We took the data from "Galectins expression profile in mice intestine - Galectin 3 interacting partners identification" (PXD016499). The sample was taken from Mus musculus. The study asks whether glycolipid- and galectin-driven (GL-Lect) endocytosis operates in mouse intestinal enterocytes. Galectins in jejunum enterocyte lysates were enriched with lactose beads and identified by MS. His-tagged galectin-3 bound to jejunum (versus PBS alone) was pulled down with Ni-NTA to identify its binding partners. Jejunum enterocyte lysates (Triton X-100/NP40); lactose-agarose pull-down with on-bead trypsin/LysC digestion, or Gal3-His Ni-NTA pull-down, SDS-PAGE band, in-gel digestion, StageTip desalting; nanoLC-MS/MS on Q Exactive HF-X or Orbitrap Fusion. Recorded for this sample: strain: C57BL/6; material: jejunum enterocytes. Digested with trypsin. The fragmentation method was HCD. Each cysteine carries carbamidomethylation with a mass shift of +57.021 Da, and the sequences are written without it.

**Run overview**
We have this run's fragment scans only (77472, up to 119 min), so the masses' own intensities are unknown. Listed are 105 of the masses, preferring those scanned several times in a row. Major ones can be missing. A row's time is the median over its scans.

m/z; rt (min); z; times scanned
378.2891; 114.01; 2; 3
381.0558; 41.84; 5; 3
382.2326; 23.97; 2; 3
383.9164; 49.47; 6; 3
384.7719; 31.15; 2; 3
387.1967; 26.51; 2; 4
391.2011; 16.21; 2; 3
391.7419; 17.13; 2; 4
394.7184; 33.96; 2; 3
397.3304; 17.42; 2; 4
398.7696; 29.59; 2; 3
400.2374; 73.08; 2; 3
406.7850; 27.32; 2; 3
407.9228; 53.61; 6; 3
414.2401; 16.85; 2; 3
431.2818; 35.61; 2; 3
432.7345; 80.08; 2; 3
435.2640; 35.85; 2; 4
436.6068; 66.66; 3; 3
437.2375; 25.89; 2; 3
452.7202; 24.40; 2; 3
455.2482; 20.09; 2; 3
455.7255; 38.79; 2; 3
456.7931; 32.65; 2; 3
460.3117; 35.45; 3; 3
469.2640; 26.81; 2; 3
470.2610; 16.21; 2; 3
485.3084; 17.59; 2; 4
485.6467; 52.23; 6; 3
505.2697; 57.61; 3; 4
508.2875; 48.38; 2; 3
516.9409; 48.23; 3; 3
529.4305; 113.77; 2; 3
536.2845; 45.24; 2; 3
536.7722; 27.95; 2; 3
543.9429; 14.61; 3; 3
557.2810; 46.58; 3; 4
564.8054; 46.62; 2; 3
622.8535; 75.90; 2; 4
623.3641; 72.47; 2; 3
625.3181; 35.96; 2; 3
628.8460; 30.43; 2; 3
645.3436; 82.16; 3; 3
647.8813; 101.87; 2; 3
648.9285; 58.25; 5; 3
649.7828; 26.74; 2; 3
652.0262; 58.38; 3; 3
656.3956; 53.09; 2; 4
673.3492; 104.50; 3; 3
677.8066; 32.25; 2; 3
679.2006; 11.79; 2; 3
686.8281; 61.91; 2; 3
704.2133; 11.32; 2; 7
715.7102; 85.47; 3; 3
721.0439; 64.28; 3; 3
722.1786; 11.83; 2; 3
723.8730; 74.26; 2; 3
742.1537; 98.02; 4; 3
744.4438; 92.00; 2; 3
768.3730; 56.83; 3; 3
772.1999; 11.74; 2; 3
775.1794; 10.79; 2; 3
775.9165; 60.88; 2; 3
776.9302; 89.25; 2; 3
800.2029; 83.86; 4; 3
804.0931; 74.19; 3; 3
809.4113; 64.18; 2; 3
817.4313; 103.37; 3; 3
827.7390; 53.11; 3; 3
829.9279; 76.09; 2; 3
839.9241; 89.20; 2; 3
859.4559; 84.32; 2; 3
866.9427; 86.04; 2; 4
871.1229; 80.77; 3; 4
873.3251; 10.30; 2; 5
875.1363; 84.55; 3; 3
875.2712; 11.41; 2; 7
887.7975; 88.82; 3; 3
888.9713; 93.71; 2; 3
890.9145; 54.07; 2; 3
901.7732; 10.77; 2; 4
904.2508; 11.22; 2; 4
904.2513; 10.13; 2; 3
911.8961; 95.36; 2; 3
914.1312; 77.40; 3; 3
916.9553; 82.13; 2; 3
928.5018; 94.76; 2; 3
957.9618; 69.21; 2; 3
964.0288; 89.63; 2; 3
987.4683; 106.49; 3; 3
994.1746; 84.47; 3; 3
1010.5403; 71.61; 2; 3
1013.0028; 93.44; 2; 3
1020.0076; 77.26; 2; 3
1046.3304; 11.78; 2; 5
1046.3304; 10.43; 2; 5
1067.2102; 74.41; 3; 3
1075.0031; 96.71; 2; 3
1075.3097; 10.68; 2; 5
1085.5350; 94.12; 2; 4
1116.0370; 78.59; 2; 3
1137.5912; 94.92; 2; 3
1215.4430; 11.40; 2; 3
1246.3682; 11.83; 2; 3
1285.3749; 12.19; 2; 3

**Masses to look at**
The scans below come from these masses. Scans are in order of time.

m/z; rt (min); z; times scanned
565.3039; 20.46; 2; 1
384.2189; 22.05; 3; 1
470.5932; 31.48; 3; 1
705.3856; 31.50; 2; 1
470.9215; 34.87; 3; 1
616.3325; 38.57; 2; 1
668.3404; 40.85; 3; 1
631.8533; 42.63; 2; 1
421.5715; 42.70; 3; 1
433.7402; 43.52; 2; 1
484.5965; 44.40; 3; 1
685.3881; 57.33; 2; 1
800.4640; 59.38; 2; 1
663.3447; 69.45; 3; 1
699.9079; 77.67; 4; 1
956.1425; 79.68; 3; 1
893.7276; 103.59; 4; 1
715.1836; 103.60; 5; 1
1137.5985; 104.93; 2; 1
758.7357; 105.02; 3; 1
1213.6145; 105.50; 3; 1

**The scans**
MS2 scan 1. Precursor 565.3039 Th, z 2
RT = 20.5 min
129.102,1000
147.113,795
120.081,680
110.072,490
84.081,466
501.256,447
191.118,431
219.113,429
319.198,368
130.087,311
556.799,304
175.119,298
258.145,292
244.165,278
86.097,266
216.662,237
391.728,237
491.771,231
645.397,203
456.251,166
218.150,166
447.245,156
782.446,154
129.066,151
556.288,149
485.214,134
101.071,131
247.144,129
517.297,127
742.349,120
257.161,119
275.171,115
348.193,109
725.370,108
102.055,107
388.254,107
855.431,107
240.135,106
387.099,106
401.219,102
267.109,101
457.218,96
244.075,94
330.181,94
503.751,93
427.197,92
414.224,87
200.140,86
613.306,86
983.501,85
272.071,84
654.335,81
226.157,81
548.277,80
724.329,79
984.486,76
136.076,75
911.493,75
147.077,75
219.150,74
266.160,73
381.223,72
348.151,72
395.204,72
First choice: FAEHKEIQK
Estimated confidence: very strong
Explained peaks: y1+ at 147.11, y2+ at 275.17, y3+ at 388.25, y4+ at 517.30, y5+ at 645.40, y6+ at 782.45, y6++ at 391.73, y7+ at 911.49, y7++ at 456.25, y8++ at 491.77, b2+ at 219.11, b3+ at 348.15, b4+ at 485.21, b5+ at 613.31, b6+ at 742.35, b7+ at 855.43, b8+ at 983.50, y1-H2O+ at 129.10, y1-NH3+ at 130.09, y2-H2O+ at 257.16, y2-NH3+ at 258.15, y7-H2O++ at 447.25, b6-H2O+ at 724.33, a2+ at 191.12, a4+ at 457.22, parent-H2O++ at 556.29, parent-NH3++ at 556.80, int(HK) at 266.16, int(EH) at 267.11, int(EHK) at 395.20, imm(K-NH3) at 84.08, imm(L/I) at 86.10, imm(Q) at 101.07, imm(E) at 102.06, imm(H) at 110.07, imm(F) at 120.08

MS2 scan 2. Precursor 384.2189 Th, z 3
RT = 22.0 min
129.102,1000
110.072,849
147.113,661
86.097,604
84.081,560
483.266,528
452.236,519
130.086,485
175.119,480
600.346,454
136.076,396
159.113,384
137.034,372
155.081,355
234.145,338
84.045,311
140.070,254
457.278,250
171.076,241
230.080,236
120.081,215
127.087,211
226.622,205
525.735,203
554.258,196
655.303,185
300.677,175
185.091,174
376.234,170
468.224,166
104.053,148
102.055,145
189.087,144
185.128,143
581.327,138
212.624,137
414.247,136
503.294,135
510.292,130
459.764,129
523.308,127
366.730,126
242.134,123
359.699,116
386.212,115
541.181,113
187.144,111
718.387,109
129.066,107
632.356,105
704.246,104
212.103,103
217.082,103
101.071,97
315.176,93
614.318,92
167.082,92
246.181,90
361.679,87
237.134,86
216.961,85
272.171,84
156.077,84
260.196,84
First choice: RSAHVPSLQR
Estimated confidence: very strong
Explained peaks: y1+ at 175.12, y4+ at 503.29, y5+ at 600.35, y5++ at 300.68, b3+ at 315.18, b4+ at 452.24, b4++ at 226.62, imm(Q-NH3) at 84.05, imm(L/I) at 86.10, imm(Q) at 101.07, imm(H) at 110.07

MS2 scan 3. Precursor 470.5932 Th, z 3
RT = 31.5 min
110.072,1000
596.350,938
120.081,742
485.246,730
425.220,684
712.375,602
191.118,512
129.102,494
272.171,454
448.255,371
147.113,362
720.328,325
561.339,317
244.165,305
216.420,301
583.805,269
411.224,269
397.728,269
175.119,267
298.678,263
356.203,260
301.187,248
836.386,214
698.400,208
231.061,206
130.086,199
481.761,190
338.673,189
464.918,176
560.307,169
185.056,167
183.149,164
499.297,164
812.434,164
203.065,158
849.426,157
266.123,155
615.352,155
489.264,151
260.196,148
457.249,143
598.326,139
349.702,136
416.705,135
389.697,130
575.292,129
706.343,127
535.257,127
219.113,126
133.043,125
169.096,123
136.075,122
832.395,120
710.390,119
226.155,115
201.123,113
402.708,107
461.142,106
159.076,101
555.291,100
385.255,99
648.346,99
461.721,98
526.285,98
First choice: RAQEINHLFGPK
Estimated confidence: very strong
Explained peaks: y1+ at 147.11, y2+ at 244.17, y3+ at 301.19, y4+ at 448.26, y5+ at 561.34, y6+ at 698.40, y6++ at 349.70, y7+ at 812.43, b3+ at 356.20, b4+ at 485.25, b5+ at 598.33, b6+ at 712.38, b7+ at 849.43, b7++ at 425.22, b8++ at 481.76, b9++ at 555.29, b10++ at 583.81, y1-H2O+ at 129.10, y1-NH3+ at 130.09, y2-H2O+ at 226.16, b7-NH3++ at 416.71, b10-NH3++ at 575.29, a4+ at 457.25, parent-NH3+++ at 464.92, imm(H) at 110.07, imm(F) at 120.08
Probably co-isolated: DDNPNLPR [z=2] - y1+ at 175.12, b2+ at 231.06, y2+ at 272.17, y3+ at 385.26, y4+ at 499.30, y5+ at 596.35, y6+ at 710.39

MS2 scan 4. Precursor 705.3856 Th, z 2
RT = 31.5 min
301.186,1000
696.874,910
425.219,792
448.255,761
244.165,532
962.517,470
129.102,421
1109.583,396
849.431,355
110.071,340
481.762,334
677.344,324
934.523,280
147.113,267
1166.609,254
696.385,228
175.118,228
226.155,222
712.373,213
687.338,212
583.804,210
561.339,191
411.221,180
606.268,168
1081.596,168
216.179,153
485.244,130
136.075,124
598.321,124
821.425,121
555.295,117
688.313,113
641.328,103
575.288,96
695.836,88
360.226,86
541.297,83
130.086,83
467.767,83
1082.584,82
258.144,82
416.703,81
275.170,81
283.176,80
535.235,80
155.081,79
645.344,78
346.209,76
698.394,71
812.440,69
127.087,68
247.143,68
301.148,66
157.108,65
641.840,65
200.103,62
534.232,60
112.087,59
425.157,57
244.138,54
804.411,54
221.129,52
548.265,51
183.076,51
Same neutral mass as scan 3, at another charge and at about the same time. Recurring here: that scan's b10++, y1+, y2+, y3+, y4+, y5+, y6+ and y7+.
First choice: RAQEINHLFGPK
Estimated confidence: very strong
Explained peaks: y1+ at 147.11, y2+ at 244.17, y3+ at 301.19, y4+ at 448.26, y5+ at 561.34, y6+ at 698.39, y7+ at 812.44, b4+ at 485.24, b6+ at 712.37, b7+ at 849.43, b7++ at 425.22, b8+ at 962.52, b8++ at 481.76, b9+ at 1109.58, b9++ at 555.30, b10+ at 1166.61, b10++ at 583.80, y1-H2O+ at 129.10, y1-NH3+ at 130.09, y2-H2O+ at 226.16, y3-H2O+ at 283.18, b7-NH3++ at 416.70, b10-NH3++ at 575.29, a8+ at 934.52, parent-H2O++ at 696.39, parent-NH3++ at 696.87, int(GP-CO) at 127.09, int(GP) at 155.08, int(AQ) at 200.10, imm(H) at 110.07, imm(R-NH3) at 112.09

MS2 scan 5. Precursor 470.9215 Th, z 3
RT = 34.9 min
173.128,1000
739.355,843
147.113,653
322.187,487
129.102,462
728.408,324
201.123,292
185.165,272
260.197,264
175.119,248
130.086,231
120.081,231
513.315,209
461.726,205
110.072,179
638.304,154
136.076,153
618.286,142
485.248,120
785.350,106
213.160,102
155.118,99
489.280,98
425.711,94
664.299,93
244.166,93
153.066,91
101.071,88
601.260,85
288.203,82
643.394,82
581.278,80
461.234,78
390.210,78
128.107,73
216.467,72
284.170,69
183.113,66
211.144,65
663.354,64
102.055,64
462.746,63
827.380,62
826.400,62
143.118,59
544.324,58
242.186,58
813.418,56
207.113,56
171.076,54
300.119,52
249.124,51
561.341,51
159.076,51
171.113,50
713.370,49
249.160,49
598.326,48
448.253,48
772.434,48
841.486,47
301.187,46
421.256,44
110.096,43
Against scan 3, this peptide measures about 0.98 Da heavier. Recurring here: that scan's b4+, b5+, y1+, y2+, y3+, y4+ and y5+. Shifted by that mass, divided by the ion's charge: that scan's b6+ to 713.37, b7++ to 425.71, y7+ to 813.42.
First choice: RAQEIN[+0.9840]HLFGPK
Estimated confidence: very strong
Explained peaks: y1+ at 147.11, y2+ at 244.17, y3+ at 301.19, y4+ at 448.25, y5+ at 561.34, y7+ at 813.42, b4+ at 485.25, b5+ at 598.33, b6+ at 713.37, b7++ at 425.71, y1-H2O+ at 129.10, y1-NH3+ at 130.09, imm(Q) at 101.07, imm(E) at 102.06, imm(H) at 110.07, imm(F) at 120.08

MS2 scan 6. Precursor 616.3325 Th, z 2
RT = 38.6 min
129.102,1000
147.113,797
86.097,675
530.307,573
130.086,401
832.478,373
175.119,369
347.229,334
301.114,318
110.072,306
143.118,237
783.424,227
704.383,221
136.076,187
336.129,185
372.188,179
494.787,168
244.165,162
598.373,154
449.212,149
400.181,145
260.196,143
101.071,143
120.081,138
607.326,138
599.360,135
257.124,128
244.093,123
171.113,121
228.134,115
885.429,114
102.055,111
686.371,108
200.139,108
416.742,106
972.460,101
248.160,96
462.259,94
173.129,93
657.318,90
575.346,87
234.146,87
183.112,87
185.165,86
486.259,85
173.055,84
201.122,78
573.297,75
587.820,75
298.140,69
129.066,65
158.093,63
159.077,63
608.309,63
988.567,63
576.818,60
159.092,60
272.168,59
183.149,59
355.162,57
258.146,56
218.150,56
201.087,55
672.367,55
First choice: GDAGVKELDSLK
Estimated confidence: very strong
Explained peaks: y1+ at 147.11, y2+ at 260.20, y3+ at 347.23, y4+ at 462.26, y5+ at 575.35, y6+ at 704.38, y7+ at 832.48, y7++ at 416.74, y9+ at 988.57, y9++ at 494.79, y10++ at 530.31, y11++ at 587.82, b2+ at 173.06, b3+ at 244.09, b4+ at 301.11, b5+ at 400.18, b7+ at 657.32, b9+ at 885.43, b10+ at 972.46, y1-H2O+ at 129.10, y1-NH3+ at 130.09, y6-H2O+ at 686.37, a5+ at 372.19, parent-H2O++ at 607.33, int(AG-CO) at 101.07, int(AG) at 129.07, int(SL-CO) at 173.13, int(SL-H2O) at 183.11, int(SL) at 201.12, int(AGV) at 228.13, int(KE) at 258.15, int(KELD) at 486.26, imm(L/I) at 86.10, imm(E) at 102.06

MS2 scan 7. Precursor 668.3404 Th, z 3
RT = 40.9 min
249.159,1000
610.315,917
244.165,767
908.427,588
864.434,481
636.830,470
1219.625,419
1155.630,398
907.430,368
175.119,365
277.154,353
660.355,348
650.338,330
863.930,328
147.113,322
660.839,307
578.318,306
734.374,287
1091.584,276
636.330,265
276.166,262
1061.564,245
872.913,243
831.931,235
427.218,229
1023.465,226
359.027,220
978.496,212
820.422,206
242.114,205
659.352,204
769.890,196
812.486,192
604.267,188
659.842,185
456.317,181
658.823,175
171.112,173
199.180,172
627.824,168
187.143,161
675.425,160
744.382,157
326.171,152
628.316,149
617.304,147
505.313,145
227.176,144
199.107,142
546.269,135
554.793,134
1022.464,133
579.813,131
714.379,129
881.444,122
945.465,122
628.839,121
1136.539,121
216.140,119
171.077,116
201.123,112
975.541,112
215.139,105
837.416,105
First choice: IYSTAFTPM[+15.9949]YHAVTTRK
Estimated confidence: very strong
Explained peaks: y1+ at 147.11, y4+ at 505.31, y6+ at 675.43, y7+ at 812.49, y8+ at 975.54, y10+ at 1219.63, y10++ at 610.32, y11++ at 660.84, y12++ at 734.37, y13++ at 769.89, y14++ at 820.42, y15++ at 863.93, y16++ at 945.47, b2+ at 277.15, b8+ at 881.44, y10-CH4SO+ at 1155.63, y10-CH4SO++ at 578.32, y11-CH4SO++ at 628.84, y15-CH4SO++ at 831.93, a2+ at 249.16, y15++ isotope at 864.43

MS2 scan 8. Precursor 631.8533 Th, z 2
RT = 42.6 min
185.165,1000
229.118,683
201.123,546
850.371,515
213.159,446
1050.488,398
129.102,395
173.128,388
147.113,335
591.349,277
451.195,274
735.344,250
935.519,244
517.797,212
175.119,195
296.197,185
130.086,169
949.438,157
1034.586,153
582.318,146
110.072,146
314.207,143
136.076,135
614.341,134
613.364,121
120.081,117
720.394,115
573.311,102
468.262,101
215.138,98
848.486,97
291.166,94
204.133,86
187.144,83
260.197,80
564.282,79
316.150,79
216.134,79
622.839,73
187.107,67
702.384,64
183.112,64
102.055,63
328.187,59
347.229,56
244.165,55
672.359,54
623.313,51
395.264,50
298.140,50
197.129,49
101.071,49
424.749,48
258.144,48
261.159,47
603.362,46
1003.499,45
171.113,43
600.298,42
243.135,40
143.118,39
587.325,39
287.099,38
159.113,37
First choice: VEVSKEPFSIK
Estimated confidence: very strong
Explained peaks: y1+ at 147.11, y2+ at 260.20, y3+ at 347.23, y5+ at 591.35, y6+ at 720.39, y7+ at 848.49, y7++ at 424.75, y8+ at 935.52, y8++ at 468.26, y9+ at 1034.59, y9++ at 517.80, y10++ at 582.32, b2+ at 229.12, b3+ at 328.19, b6+ at 672.36, b9+ at 1003.50, y1-H2O+ at 129.10, y1-NH3+ at 130.09, y6-H2O+ at 702.38, y10-H2O++ at 573.31, a2+ at 201.12, int(EVS-H2O) at 298.14, int(EVS) at 316.15, imm(E) at 102.06, imm(F) at 120.08

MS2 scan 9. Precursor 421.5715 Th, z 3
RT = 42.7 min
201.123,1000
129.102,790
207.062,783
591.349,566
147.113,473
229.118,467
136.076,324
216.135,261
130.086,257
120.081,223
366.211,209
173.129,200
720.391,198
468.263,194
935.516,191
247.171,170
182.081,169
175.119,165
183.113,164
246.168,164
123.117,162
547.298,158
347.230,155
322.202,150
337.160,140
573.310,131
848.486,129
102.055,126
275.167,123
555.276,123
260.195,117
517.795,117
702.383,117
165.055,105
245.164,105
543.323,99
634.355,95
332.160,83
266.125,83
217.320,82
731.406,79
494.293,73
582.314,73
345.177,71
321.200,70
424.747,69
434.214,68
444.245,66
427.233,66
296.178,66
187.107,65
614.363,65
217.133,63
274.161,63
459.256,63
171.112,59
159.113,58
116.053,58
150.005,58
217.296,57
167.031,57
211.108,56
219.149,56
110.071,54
The same neutral mass as scan 8, at another charge and at about the same time. The peaks in common include scan 8's y5+, y6+, y7+, y7++, y8+, y8++, y9++ and y10++.
First choice: VEVSKEPFSIK
Estimated confidence: very strong
Explained peaks: y1+ at 147.11, y2+ at 260.20, y3+ at 347.23, y4+ at 494.29, y5+ at 591.35, y5++ at 296.18, y6+ at 720.39, y7+ at 848.49, y7++ at 424.75, y8+ at 935.52, y8++ at 468.26, y9++ at 517.80, y10++ at 582.31, b2+ at 229.12, y1-H2O+ at 129.10, y1-NH3+ at 130.09, y6-H2O+ at 702.38, y8-H2O++ at 459.26, y10-H2O++ at 573.31, b2-H2O+ at 211.11, a2+ at 201.12, int(VS-CO) at 159.11, int(VS) at 187.11, int(SK) at 216.14, int(PFS) at 332.16, int(SKE) at 345.18, int(EVSK) at 444.25, imm(E) at 102.06, imm(F) at 120.08

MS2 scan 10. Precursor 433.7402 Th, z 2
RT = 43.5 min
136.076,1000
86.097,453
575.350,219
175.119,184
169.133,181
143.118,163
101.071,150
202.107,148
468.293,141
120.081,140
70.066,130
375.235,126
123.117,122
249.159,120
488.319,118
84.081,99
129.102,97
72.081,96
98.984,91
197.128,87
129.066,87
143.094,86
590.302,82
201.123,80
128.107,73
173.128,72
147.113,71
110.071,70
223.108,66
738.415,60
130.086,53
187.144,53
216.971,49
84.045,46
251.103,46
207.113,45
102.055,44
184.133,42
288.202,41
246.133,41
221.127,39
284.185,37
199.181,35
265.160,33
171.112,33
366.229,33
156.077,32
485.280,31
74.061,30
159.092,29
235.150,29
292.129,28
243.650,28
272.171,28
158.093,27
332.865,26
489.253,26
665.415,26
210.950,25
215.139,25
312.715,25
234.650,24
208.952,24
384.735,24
First choice: GAYSLSIR
Estimated confidence: very strong
Explained peaks: y1+ at 175.12, y2+ at 288.20, y3+ at 375.24, y4+ at 488.32, y5+ at 575.35, y6+ at 738.42, b2+ at 129.07, b3+ at 292.13, y1-NH3+ at 158.09, a2+ at 101.07, int(SL-CO) at 173.13, int(SL) at 201.12, int(YS-CO) at 223.11, int(YS) at 251.10, imm(L/I) at 86.10, imm(Y) at 136.08

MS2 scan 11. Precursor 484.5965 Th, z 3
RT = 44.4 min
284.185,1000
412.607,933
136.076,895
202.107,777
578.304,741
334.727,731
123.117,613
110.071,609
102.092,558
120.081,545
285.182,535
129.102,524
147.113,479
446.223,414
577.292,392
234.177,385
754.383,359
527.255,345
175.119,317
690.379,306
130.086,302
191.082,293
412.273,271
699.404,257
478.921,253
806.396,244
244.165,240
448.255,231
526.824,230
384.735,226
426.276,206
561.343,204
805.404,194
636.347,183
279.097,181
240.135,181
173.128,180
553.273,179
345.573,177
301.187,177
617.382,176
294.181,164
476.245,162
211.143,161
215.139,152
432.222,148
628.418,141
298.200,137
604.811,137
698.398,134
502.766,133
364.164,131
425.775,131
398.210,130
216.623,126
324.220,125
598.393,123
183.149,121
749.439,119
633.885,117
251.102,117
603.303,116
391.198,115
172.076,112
Against scan 3, the neutral mass is about 42.01 Da heavier. Recurring here: that scan's y1+, y2+, y3+, y4+, y5+ and y6+. Shifted by that mass, divided by the ion's charge: scan 3's b3+ to 398.21, b4+ to 527.26, b6+ to 754.38, b7++ to 446.22, b8++ to 502.77.
First choice: [+42.0106]-RAQEINHLFGPK
Estimated confidence: moderate
Explained peaks: y1+ at 147.11, y2+ at 244.17, y3+ at 301.19, y4+ at 448.26, y5+ at 561.34, y6+ at 698.40, b3+ at 398.21, b4+ at 527.26, b6+ at 754.38, b7++ at 446.22, b8++ at 502.77, b10++ at 604.81, y1-H2O+ at 129.10, y1-NH3+ at 130.09, parent-NH3+++ at 478.92, imm(H) at 110.07, imm(F) at 120.08

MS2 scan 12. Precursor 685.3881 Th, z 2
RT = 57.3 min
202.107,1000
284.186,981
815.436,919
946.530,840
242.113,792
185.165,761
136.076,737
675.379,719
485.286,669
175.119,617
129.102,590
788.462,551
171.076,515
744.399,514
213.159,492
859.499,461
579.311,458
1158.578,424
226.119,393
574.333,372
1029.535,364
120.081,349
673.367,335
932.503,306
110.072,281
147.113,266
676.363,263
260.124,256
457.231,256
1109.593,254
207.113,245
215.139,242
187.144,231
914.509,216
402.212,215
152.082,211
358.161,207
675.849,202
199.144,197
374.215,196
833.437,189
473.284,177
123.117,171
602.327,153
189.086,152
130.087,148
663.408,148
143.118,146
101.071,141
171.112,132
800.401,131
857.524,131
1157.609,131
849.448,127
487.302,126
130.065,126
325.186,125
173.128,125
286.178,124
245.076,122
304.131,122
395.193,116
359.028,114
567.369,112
First choice: IVPQVETVDTLR
Estimated confidence: strong
Explained peaks: y1+ at 175.12, y7+ at 833.44, y8+ at 932.50, y10+ at 1157.61, y10++ at 579.31, b2+ at 213.16, a2+ at 185.17, imm(Q) at 101.07
Probably co-isolated: STAYSALTSIAQR [z=2] - b2+ at 189.09, b3+ at 260.12, y3+ at 374.22, y4+ at 487.30, y5+ at 574.33, y6+ at 675.38, y7+ at 788.46, y8+ at 859.50, y9+ at 946.53, y10+ at 1109.59

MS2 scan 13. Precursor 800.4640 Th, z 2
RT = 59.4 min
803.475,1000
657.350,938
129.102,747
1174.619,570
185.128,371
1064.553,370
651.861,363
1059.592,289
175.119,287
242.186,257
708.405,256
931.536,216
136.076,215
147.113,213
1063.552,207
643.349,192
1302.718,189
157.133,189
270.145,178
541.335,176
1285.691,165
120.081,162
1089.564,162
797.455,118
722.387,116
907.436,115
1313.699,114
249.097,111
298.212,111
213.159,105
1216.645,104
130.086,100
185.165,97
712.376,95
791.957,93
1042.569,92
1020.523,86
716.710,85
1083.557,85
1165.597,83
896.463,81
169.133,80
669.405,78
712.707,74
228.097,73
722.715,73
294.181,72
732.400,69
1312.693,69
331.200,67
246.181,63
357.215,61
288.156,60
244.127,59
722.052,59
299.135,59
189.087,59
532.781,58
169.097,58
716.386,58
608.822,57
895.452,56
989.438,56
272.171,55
First choice: ALLKDQQPGTFLLR
Estimated confidence: very strong
Explained peaks: y1+ at 175.12, y7+ at 803.48, y8+ at 931.54, y9+ at 1059.59, y10+ at 1174.62, y11+ at 1302.72, y11++ at 651.86, y12++ at 708.41, b2+ at 185.13, b3+ at 298.21, b5+ at 541.34, b7+ at 797.46, y9-NH3+ at 1042.57, y11-NH3+ at 1285.69, y11-NH3++ at 643.35, a2+ at 157.13, parent-NH3++ at 791.96, int(LK) at 242.19, int(KD) at 244.13, int(LKD) at 357.22, imm(F) at 120.08

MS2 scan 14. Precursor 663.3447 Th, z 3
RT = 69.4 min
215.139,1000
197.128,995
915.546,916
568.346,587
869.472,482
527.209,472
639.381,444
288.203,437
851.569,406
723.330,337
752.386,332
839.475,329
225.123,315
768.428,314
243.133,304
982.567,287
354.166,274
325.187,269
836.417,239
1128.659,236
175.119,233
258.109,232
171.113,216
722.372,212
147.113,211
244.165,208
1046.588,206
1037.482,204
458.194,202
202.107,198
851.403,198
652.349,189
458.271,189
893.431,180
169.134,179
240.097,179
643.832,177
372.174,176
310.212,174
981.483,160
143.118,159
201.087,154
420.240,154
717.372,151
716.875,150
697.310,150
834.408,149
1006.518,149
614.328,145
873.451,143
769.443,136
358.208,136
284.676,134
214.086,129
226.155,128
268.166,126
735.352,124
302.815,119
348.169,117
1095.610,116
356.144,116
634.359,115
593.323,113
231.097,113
First choice: EIEIAEQEMPALM[+15.9949]ALRK
Estimated confidence: very strong
Explained peaks: y1+ at 147.11, y8+ at 915.55, y8++ at 458.27, y9+ at 1046.59, y11++ at 652.35, y12++ at 716.88, y13++ at 752.39, y15++ at 873.45, b2+ at 243.13, b3+ at 372.17, y11-NH3++ at 643.83, b2-H2O+ at 225.12, b3-H2O+ at 354.17, a2+ at 215.14, y12++ isotope at 717.37

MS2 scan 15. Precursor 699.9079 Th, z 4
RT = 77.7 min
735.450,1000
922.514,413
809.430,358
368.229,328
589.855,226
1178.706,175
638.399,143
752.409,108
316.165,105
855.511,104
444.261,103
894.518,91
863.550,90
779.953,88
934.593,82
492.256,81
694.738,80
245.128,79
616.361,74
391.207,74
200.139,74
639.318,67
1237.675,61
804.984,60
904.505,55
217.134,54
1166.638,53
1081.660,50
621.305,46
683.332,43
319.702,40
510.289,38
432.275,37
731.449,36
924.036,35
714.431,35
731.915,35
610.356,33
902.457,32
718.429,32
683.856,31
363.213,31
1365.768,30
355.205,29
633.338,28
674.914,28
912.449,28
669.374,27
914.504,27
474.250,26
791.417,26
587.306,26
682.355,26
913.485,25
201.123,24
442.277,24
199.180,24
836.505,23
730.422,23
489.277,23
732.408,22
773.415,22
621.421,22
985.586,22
First choice: unknown

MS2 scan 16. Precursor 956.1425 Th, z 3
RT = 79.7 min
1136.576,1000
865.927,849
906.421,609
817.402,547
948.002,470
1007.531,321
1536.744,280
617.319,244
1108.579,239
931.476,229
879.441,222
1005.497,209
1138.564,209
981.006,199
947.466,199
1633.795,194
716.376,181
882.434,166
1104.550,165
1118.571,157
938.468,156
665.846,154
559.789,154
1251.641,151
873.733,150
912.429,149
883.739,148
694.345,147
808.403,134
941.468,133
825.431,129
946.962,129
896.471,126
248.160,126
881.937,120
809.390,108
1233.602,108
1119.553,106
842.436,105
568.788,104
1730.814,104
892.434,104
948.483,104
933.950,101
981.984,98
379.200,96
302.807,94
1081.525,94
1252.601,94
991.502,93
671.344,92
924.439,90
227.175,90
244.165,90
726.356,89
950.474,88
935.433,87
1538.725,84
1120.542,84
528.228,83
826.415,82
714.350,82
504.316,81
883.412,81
First choice: RDIMSIYKEPPPGMFVVPDTVDMTK
Estimated confidence: very strong
Explained peaks: y2+ at 248.16, y3+ at 379.20, y6+ at 694.35, y8+ at 906.42, y9+ at 1005.50, y14+ at 1536.74, y15+ at 1633.80, y15++ at 817.40, y16++ at 865.93, b6+ at 716.38, b7+ at 879.44, b8+ at 1007.53, b9+ at 1136.58, b9++ at 568.79, b10++ at 617.32, b11++ at 665.85, b14++ at 808.40, b15++ at 881.94, b16++ at 931.48, b17++ at 981.01, b9-H2O+ at 1118.57, b9-NH3+ at 1119.55, b9-H2O++ at 559.79, a9+ at 1108.58, parent-NH3+++ at 950.47, int(PDTVD) at 528.23, b15++ isotope at 882.43

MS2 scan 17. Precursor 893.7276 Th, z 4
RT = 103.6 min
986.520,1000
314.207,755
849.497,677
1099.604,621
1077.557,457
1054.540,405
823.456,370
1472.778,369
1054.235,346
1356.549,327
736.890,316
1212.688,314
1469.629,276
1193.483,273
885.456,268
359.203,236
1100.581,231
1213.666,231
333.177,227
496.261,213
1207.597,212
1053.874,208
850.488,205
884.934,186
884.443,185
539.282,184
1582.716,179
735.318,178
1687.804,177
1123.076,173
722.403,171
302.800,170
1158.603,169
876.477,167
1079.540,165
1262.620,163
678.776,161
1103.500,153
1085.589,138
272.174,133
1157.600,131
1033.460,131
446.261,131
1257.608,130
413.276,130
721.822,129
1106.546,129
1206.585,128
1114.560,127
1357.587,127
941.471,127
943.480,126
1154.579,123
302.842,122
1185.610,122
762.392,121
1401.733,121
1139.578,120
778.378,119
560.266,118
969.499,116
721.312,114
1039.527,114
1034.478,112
First choice: SLLVPSDFLSVHLSWLSAFPLGQPFSLHHPSR
Estimated confidence: weak
Explained peaks: y3+ at 359.20, y4+ at 496.26, y9+ at 1077.56, y9++ at 539.28, y13+ at 1472.78, y13++ at 736.89, y28+++ at 1053.87, b3+ at 314.21, b4+ at 413.28
Probably co-isolated: WLGHFYGGDCYLLLYTYLIGEK [z=3] - y3+ at 333.18, y4+ at 446.26, y6+ at 722.40, y7+ at 823.46, y8+ at 986.52, y9+ at 1099.60, b10+ at 1193.48, y10+ at 1212.69, b11+ at 1356.55, b12+ at 1469.63, b13+ at 1582.72

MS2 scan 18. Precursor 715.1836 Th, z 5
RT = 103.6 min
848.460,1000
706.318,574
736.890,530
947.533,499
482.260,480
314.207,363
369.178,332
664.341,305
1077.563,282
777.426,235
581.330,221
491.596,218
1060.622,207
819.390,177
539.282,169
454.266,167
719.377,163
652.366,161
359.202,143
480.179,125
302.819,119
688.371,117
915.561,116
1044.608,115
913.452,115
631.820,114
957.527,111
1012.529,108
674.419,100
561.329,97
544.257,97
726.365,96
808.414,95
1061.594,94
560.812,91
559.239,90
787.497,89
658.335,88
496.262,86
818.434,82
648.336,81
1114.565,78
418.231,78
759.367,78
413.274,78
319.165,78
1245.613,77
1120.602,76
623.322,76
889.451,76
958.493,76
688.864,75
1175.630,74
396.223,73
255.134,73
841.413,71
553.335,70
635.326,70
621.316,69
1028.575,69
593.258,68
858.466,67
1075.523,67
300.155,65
First choice: SLLVPSDFLSVHLSWLSAFPLGQPFSLHHPSR
Estimated confidence: strong
Explained peaks: y3+ at 359.20, y4+ at 496.26, y9+ at 1077.56, y9++ at 539.28, y11++ at 631.82, y12++ at 688.37, y13++ at 736.89, y13+++ at 491.60, y16++ at 889.45, b3+ at 314.21, b4+ at 413.27, y11-NH3+ at 1245.61, int(PLGQ) at 396.22

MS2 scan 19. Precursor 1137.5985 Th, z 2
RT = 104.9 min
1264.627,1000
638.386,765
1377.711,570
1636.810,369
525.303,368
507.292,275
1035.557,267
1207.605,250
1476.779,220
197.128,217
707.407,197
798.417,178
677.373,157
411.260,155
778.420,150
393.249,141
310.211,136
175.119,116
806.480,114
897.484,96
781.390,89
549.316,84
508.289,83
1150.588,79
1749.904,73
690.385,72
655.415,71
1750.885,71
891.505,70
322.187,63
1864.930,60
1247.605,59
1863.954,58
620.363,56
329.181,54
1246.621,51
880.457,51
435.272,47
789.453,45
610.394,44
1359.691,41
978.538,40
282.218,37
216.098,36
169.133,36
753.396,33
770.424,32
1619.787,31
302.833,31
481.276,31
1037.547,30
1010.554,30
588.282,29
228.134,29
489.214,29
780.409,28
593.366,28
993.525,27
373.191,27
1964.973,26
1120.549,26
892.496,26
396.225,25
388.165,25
First choice: [+26.0157]-LGITNLCVIGGDGSLTGANLFR
Estimated confidence: strong
Explained peaks: y1+ at 175.12, y2+ at 322.19, y3+ at 435.27, y4+ at 549.32, y6+ at 677.37, y7+ at 778.42, y8+ at 891.51, y9+ at 978.54, y10+ at 1035.56, y11+ at 1150.59, y12+ at 1207.61, y13+ at 1264.63, y14+ at 1377.71, y15+ at 1476.78, y16+ at 1636.81, y17+ at 1749.90, y19+ at 1964.97, b2+ at 197.13, b3+ at 310.21, b4+ at 411.26, b5+ at 525.30, b6+ at 638.39, b7+ at 798.42, b8+ at 897.48, y13-H2O+ at 1246.62, y13-NH3+ at 1247.61, y14-H2O+ at 1359.69, y16-NH3+ at 1619.79, b4-H2O+ at 393.25, b5-H2O+ at 507.29, b7-H2O+ at 780.41, b7-NH3+ at 781.39, b8-NH3+ at 880.46, a2+ at 169.13, a3+ at 282.22, a6+ at 610.39, a7+ at 770.42, int(TN) at 216.10, int(NL) at 228.13, int(ITN) at 329.18, int(LCV) at 373.19, int(NLC) at 388.17, int(TNLC) at 489.21

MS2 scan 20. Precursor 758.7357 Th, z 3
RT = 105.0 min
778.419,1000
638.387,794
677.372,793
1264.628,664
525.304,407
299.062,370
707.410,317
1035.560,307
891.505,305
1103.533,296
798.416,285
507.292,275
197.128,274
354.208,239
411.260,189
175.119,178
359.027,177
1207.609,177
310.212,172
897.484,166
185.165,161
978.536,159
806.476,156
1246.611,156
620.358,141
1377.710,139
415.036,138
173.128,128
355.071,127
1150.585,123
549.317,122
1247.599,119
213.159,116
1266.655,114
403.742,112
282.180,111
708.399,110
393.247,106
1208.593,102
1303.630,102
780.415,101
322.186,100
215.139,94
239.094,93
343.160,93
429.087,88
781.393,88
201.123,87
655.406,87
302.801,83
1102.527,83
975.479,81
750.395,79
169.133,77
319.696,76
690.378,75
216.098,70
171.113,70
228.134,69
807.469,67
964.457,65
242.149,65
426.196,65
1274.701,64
The same neutral mass as scan 19, at another charge and at about the same time. The peaks in common include that scan's y7+, y8+, y9+, y10+, y11+, y12+, y13+ and y14+.
First choice: [+26.0157]-LGITNLCVIGGDGSLTGANLFR
Estimated confidence: strong
Explained peaks: y1+ at 175.12, y2+ at 322.19, y4+ at 549.32, y5+ at 620.36, y6+ at 677.37, y7+ at 778.42, y8+ at 891.51, y9+ at 978.54, y10+ at 1035.56, y11+ at 1150.59, y12+ at 1207.61, y13+ at 1264.63, y14+ at 1377.71, b2+ at 197.13, b3+ at 310.21, b4+ at 411.26, b5+ at 525.30, b6+ at 638.39, b7+ at 798.42, b8+ at 897.48, y13-H2O+ at 1246.61, y13-NH3+ at 1247.60, b4-H2O+ at 393.25, b5-H2O+ at 507.29, b7-H2O+ at 780.42, b7-NH3+ at 781.39, a2+ at 169.13, int(GI) at 171.11, int(SL-CO) at 173.13, int(VI-CO) at 185.17, int(SL) at 201.12, int(VI) at 213.16, int(IT) at 215.14, int(TN) at 216.10, int(NL) at 228.13, int(IGGD) at 343.16

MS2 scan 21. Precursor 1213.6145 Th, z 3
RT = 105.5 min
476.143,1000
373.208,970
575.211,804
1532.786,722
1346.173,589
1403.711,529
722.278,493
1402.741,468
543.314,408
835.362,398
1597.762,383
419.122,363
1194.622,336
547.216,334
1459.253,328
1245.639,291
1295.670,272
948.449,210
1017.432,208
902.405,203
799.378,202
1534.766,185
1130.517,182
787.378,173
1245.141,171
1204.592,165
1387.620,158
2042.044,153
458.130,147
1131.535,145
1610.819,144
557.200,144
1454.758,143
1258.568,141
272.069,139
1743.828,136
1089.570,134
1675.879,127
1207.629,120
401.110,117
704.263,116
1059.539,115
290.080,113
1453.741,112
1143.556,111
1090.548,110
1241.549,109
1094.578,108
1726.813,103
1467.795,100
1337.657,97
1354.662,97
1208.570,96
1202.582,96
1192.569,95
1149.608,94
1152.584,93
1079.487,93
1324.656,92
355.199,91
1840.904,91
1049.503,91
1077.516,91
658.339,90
First choice: [+42.0106]-CSEGVFLLTTTPRPVIVEPLEQLDDEDGLPEK
Estimated confidence: strong
Explained peaks: y3+ at 373.21, y5+ at 543.31, y6+ at 658.34, y7+ at 787.38, y8+ at 902.41, y9+ at 1017.43, y10+ at 1130.52, y11+ at 1258.57, y12+ at 1387.62, y14+ at 1597.76, y14++ at 799.38, y15+ at 1726.81, y21++ at 1194.62, y22++ at 1245.14, y23++ at 1295.67, y24++ at 1346.17, y25++ at 1402.74, y26++ at 1459.25, y27++ at 1532.79, b2+ at 290.08, b3+ at 419.12, b4+ at 476.14, b5+ at 575.21, b6+ at 722.28, b7+ at 835.36, b8+ at 948.45, b9+ at 1049.50, b18+ at 2042.04, y3-H2O+ at 355.20, y11-NH3+ at 1241.55, y19-NH3++ at 1059.54, y24-NH3++ at 1337.66, b2-H2O+ at 272.07, b3-H2O+ at 401.11, b4-H2O+ at 458.13, b5-H2O+ at 557.20, b6-H2O+ at 704.26, a5+ at 547.22, y22++ isotope at 1245.64

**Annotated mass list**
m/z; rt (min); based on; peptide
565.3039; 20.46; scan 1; FAEHKEIQK
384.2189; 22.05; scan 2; RSAHVPSLQR
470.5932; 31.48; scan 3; RAQEINHLFGPK
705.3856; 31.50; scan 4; RAQEINHLFGPK
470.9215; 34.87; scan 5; RAQEIN[+0.9840]HLFGPK
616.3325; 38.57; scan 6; GDAGVKELDSLK
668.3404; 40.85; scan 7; IYSTAFTPM[+15.9949]YHAVTTRK
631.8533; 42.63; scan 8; VEVSKEPFSIK
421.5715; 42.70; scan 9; VEVSKEPFSIK
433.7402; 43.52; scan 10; GAYSLSIR
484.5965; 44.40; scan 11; [+42.0106]-RAQEINHLFGPK (uncertain)
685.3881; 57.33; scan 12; IVPQVETVDTLR
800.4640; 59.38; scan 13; ALLKDQQPGTFLLR
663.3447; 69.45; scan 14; EIEIAEQEMPALM[+15.9949]ALRK
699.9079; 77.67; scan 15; not assigned
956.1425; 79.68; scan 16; RDIMSIYKEPPPGMFVVPDTVDMTK
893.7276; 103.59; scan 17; SLLVPSDFLSVHLSWLSAFPLGQPFSLHHPSR (uncertain)
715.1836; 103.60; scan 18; SLLVPSDFLSVHLSWLSAFPLGQPFSLHHPSR
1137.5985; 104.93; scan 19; [+26.0157]-LGITNLCVIGGDGSLTGANLFR
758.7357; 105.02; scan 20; [+26.0157]-LGITNLCVIGGDGSLTGANLFR
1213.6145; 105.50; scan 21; [+42.0106]-CSEGVFLLTTTPRPVIVEPLEQLDDEDGLPEK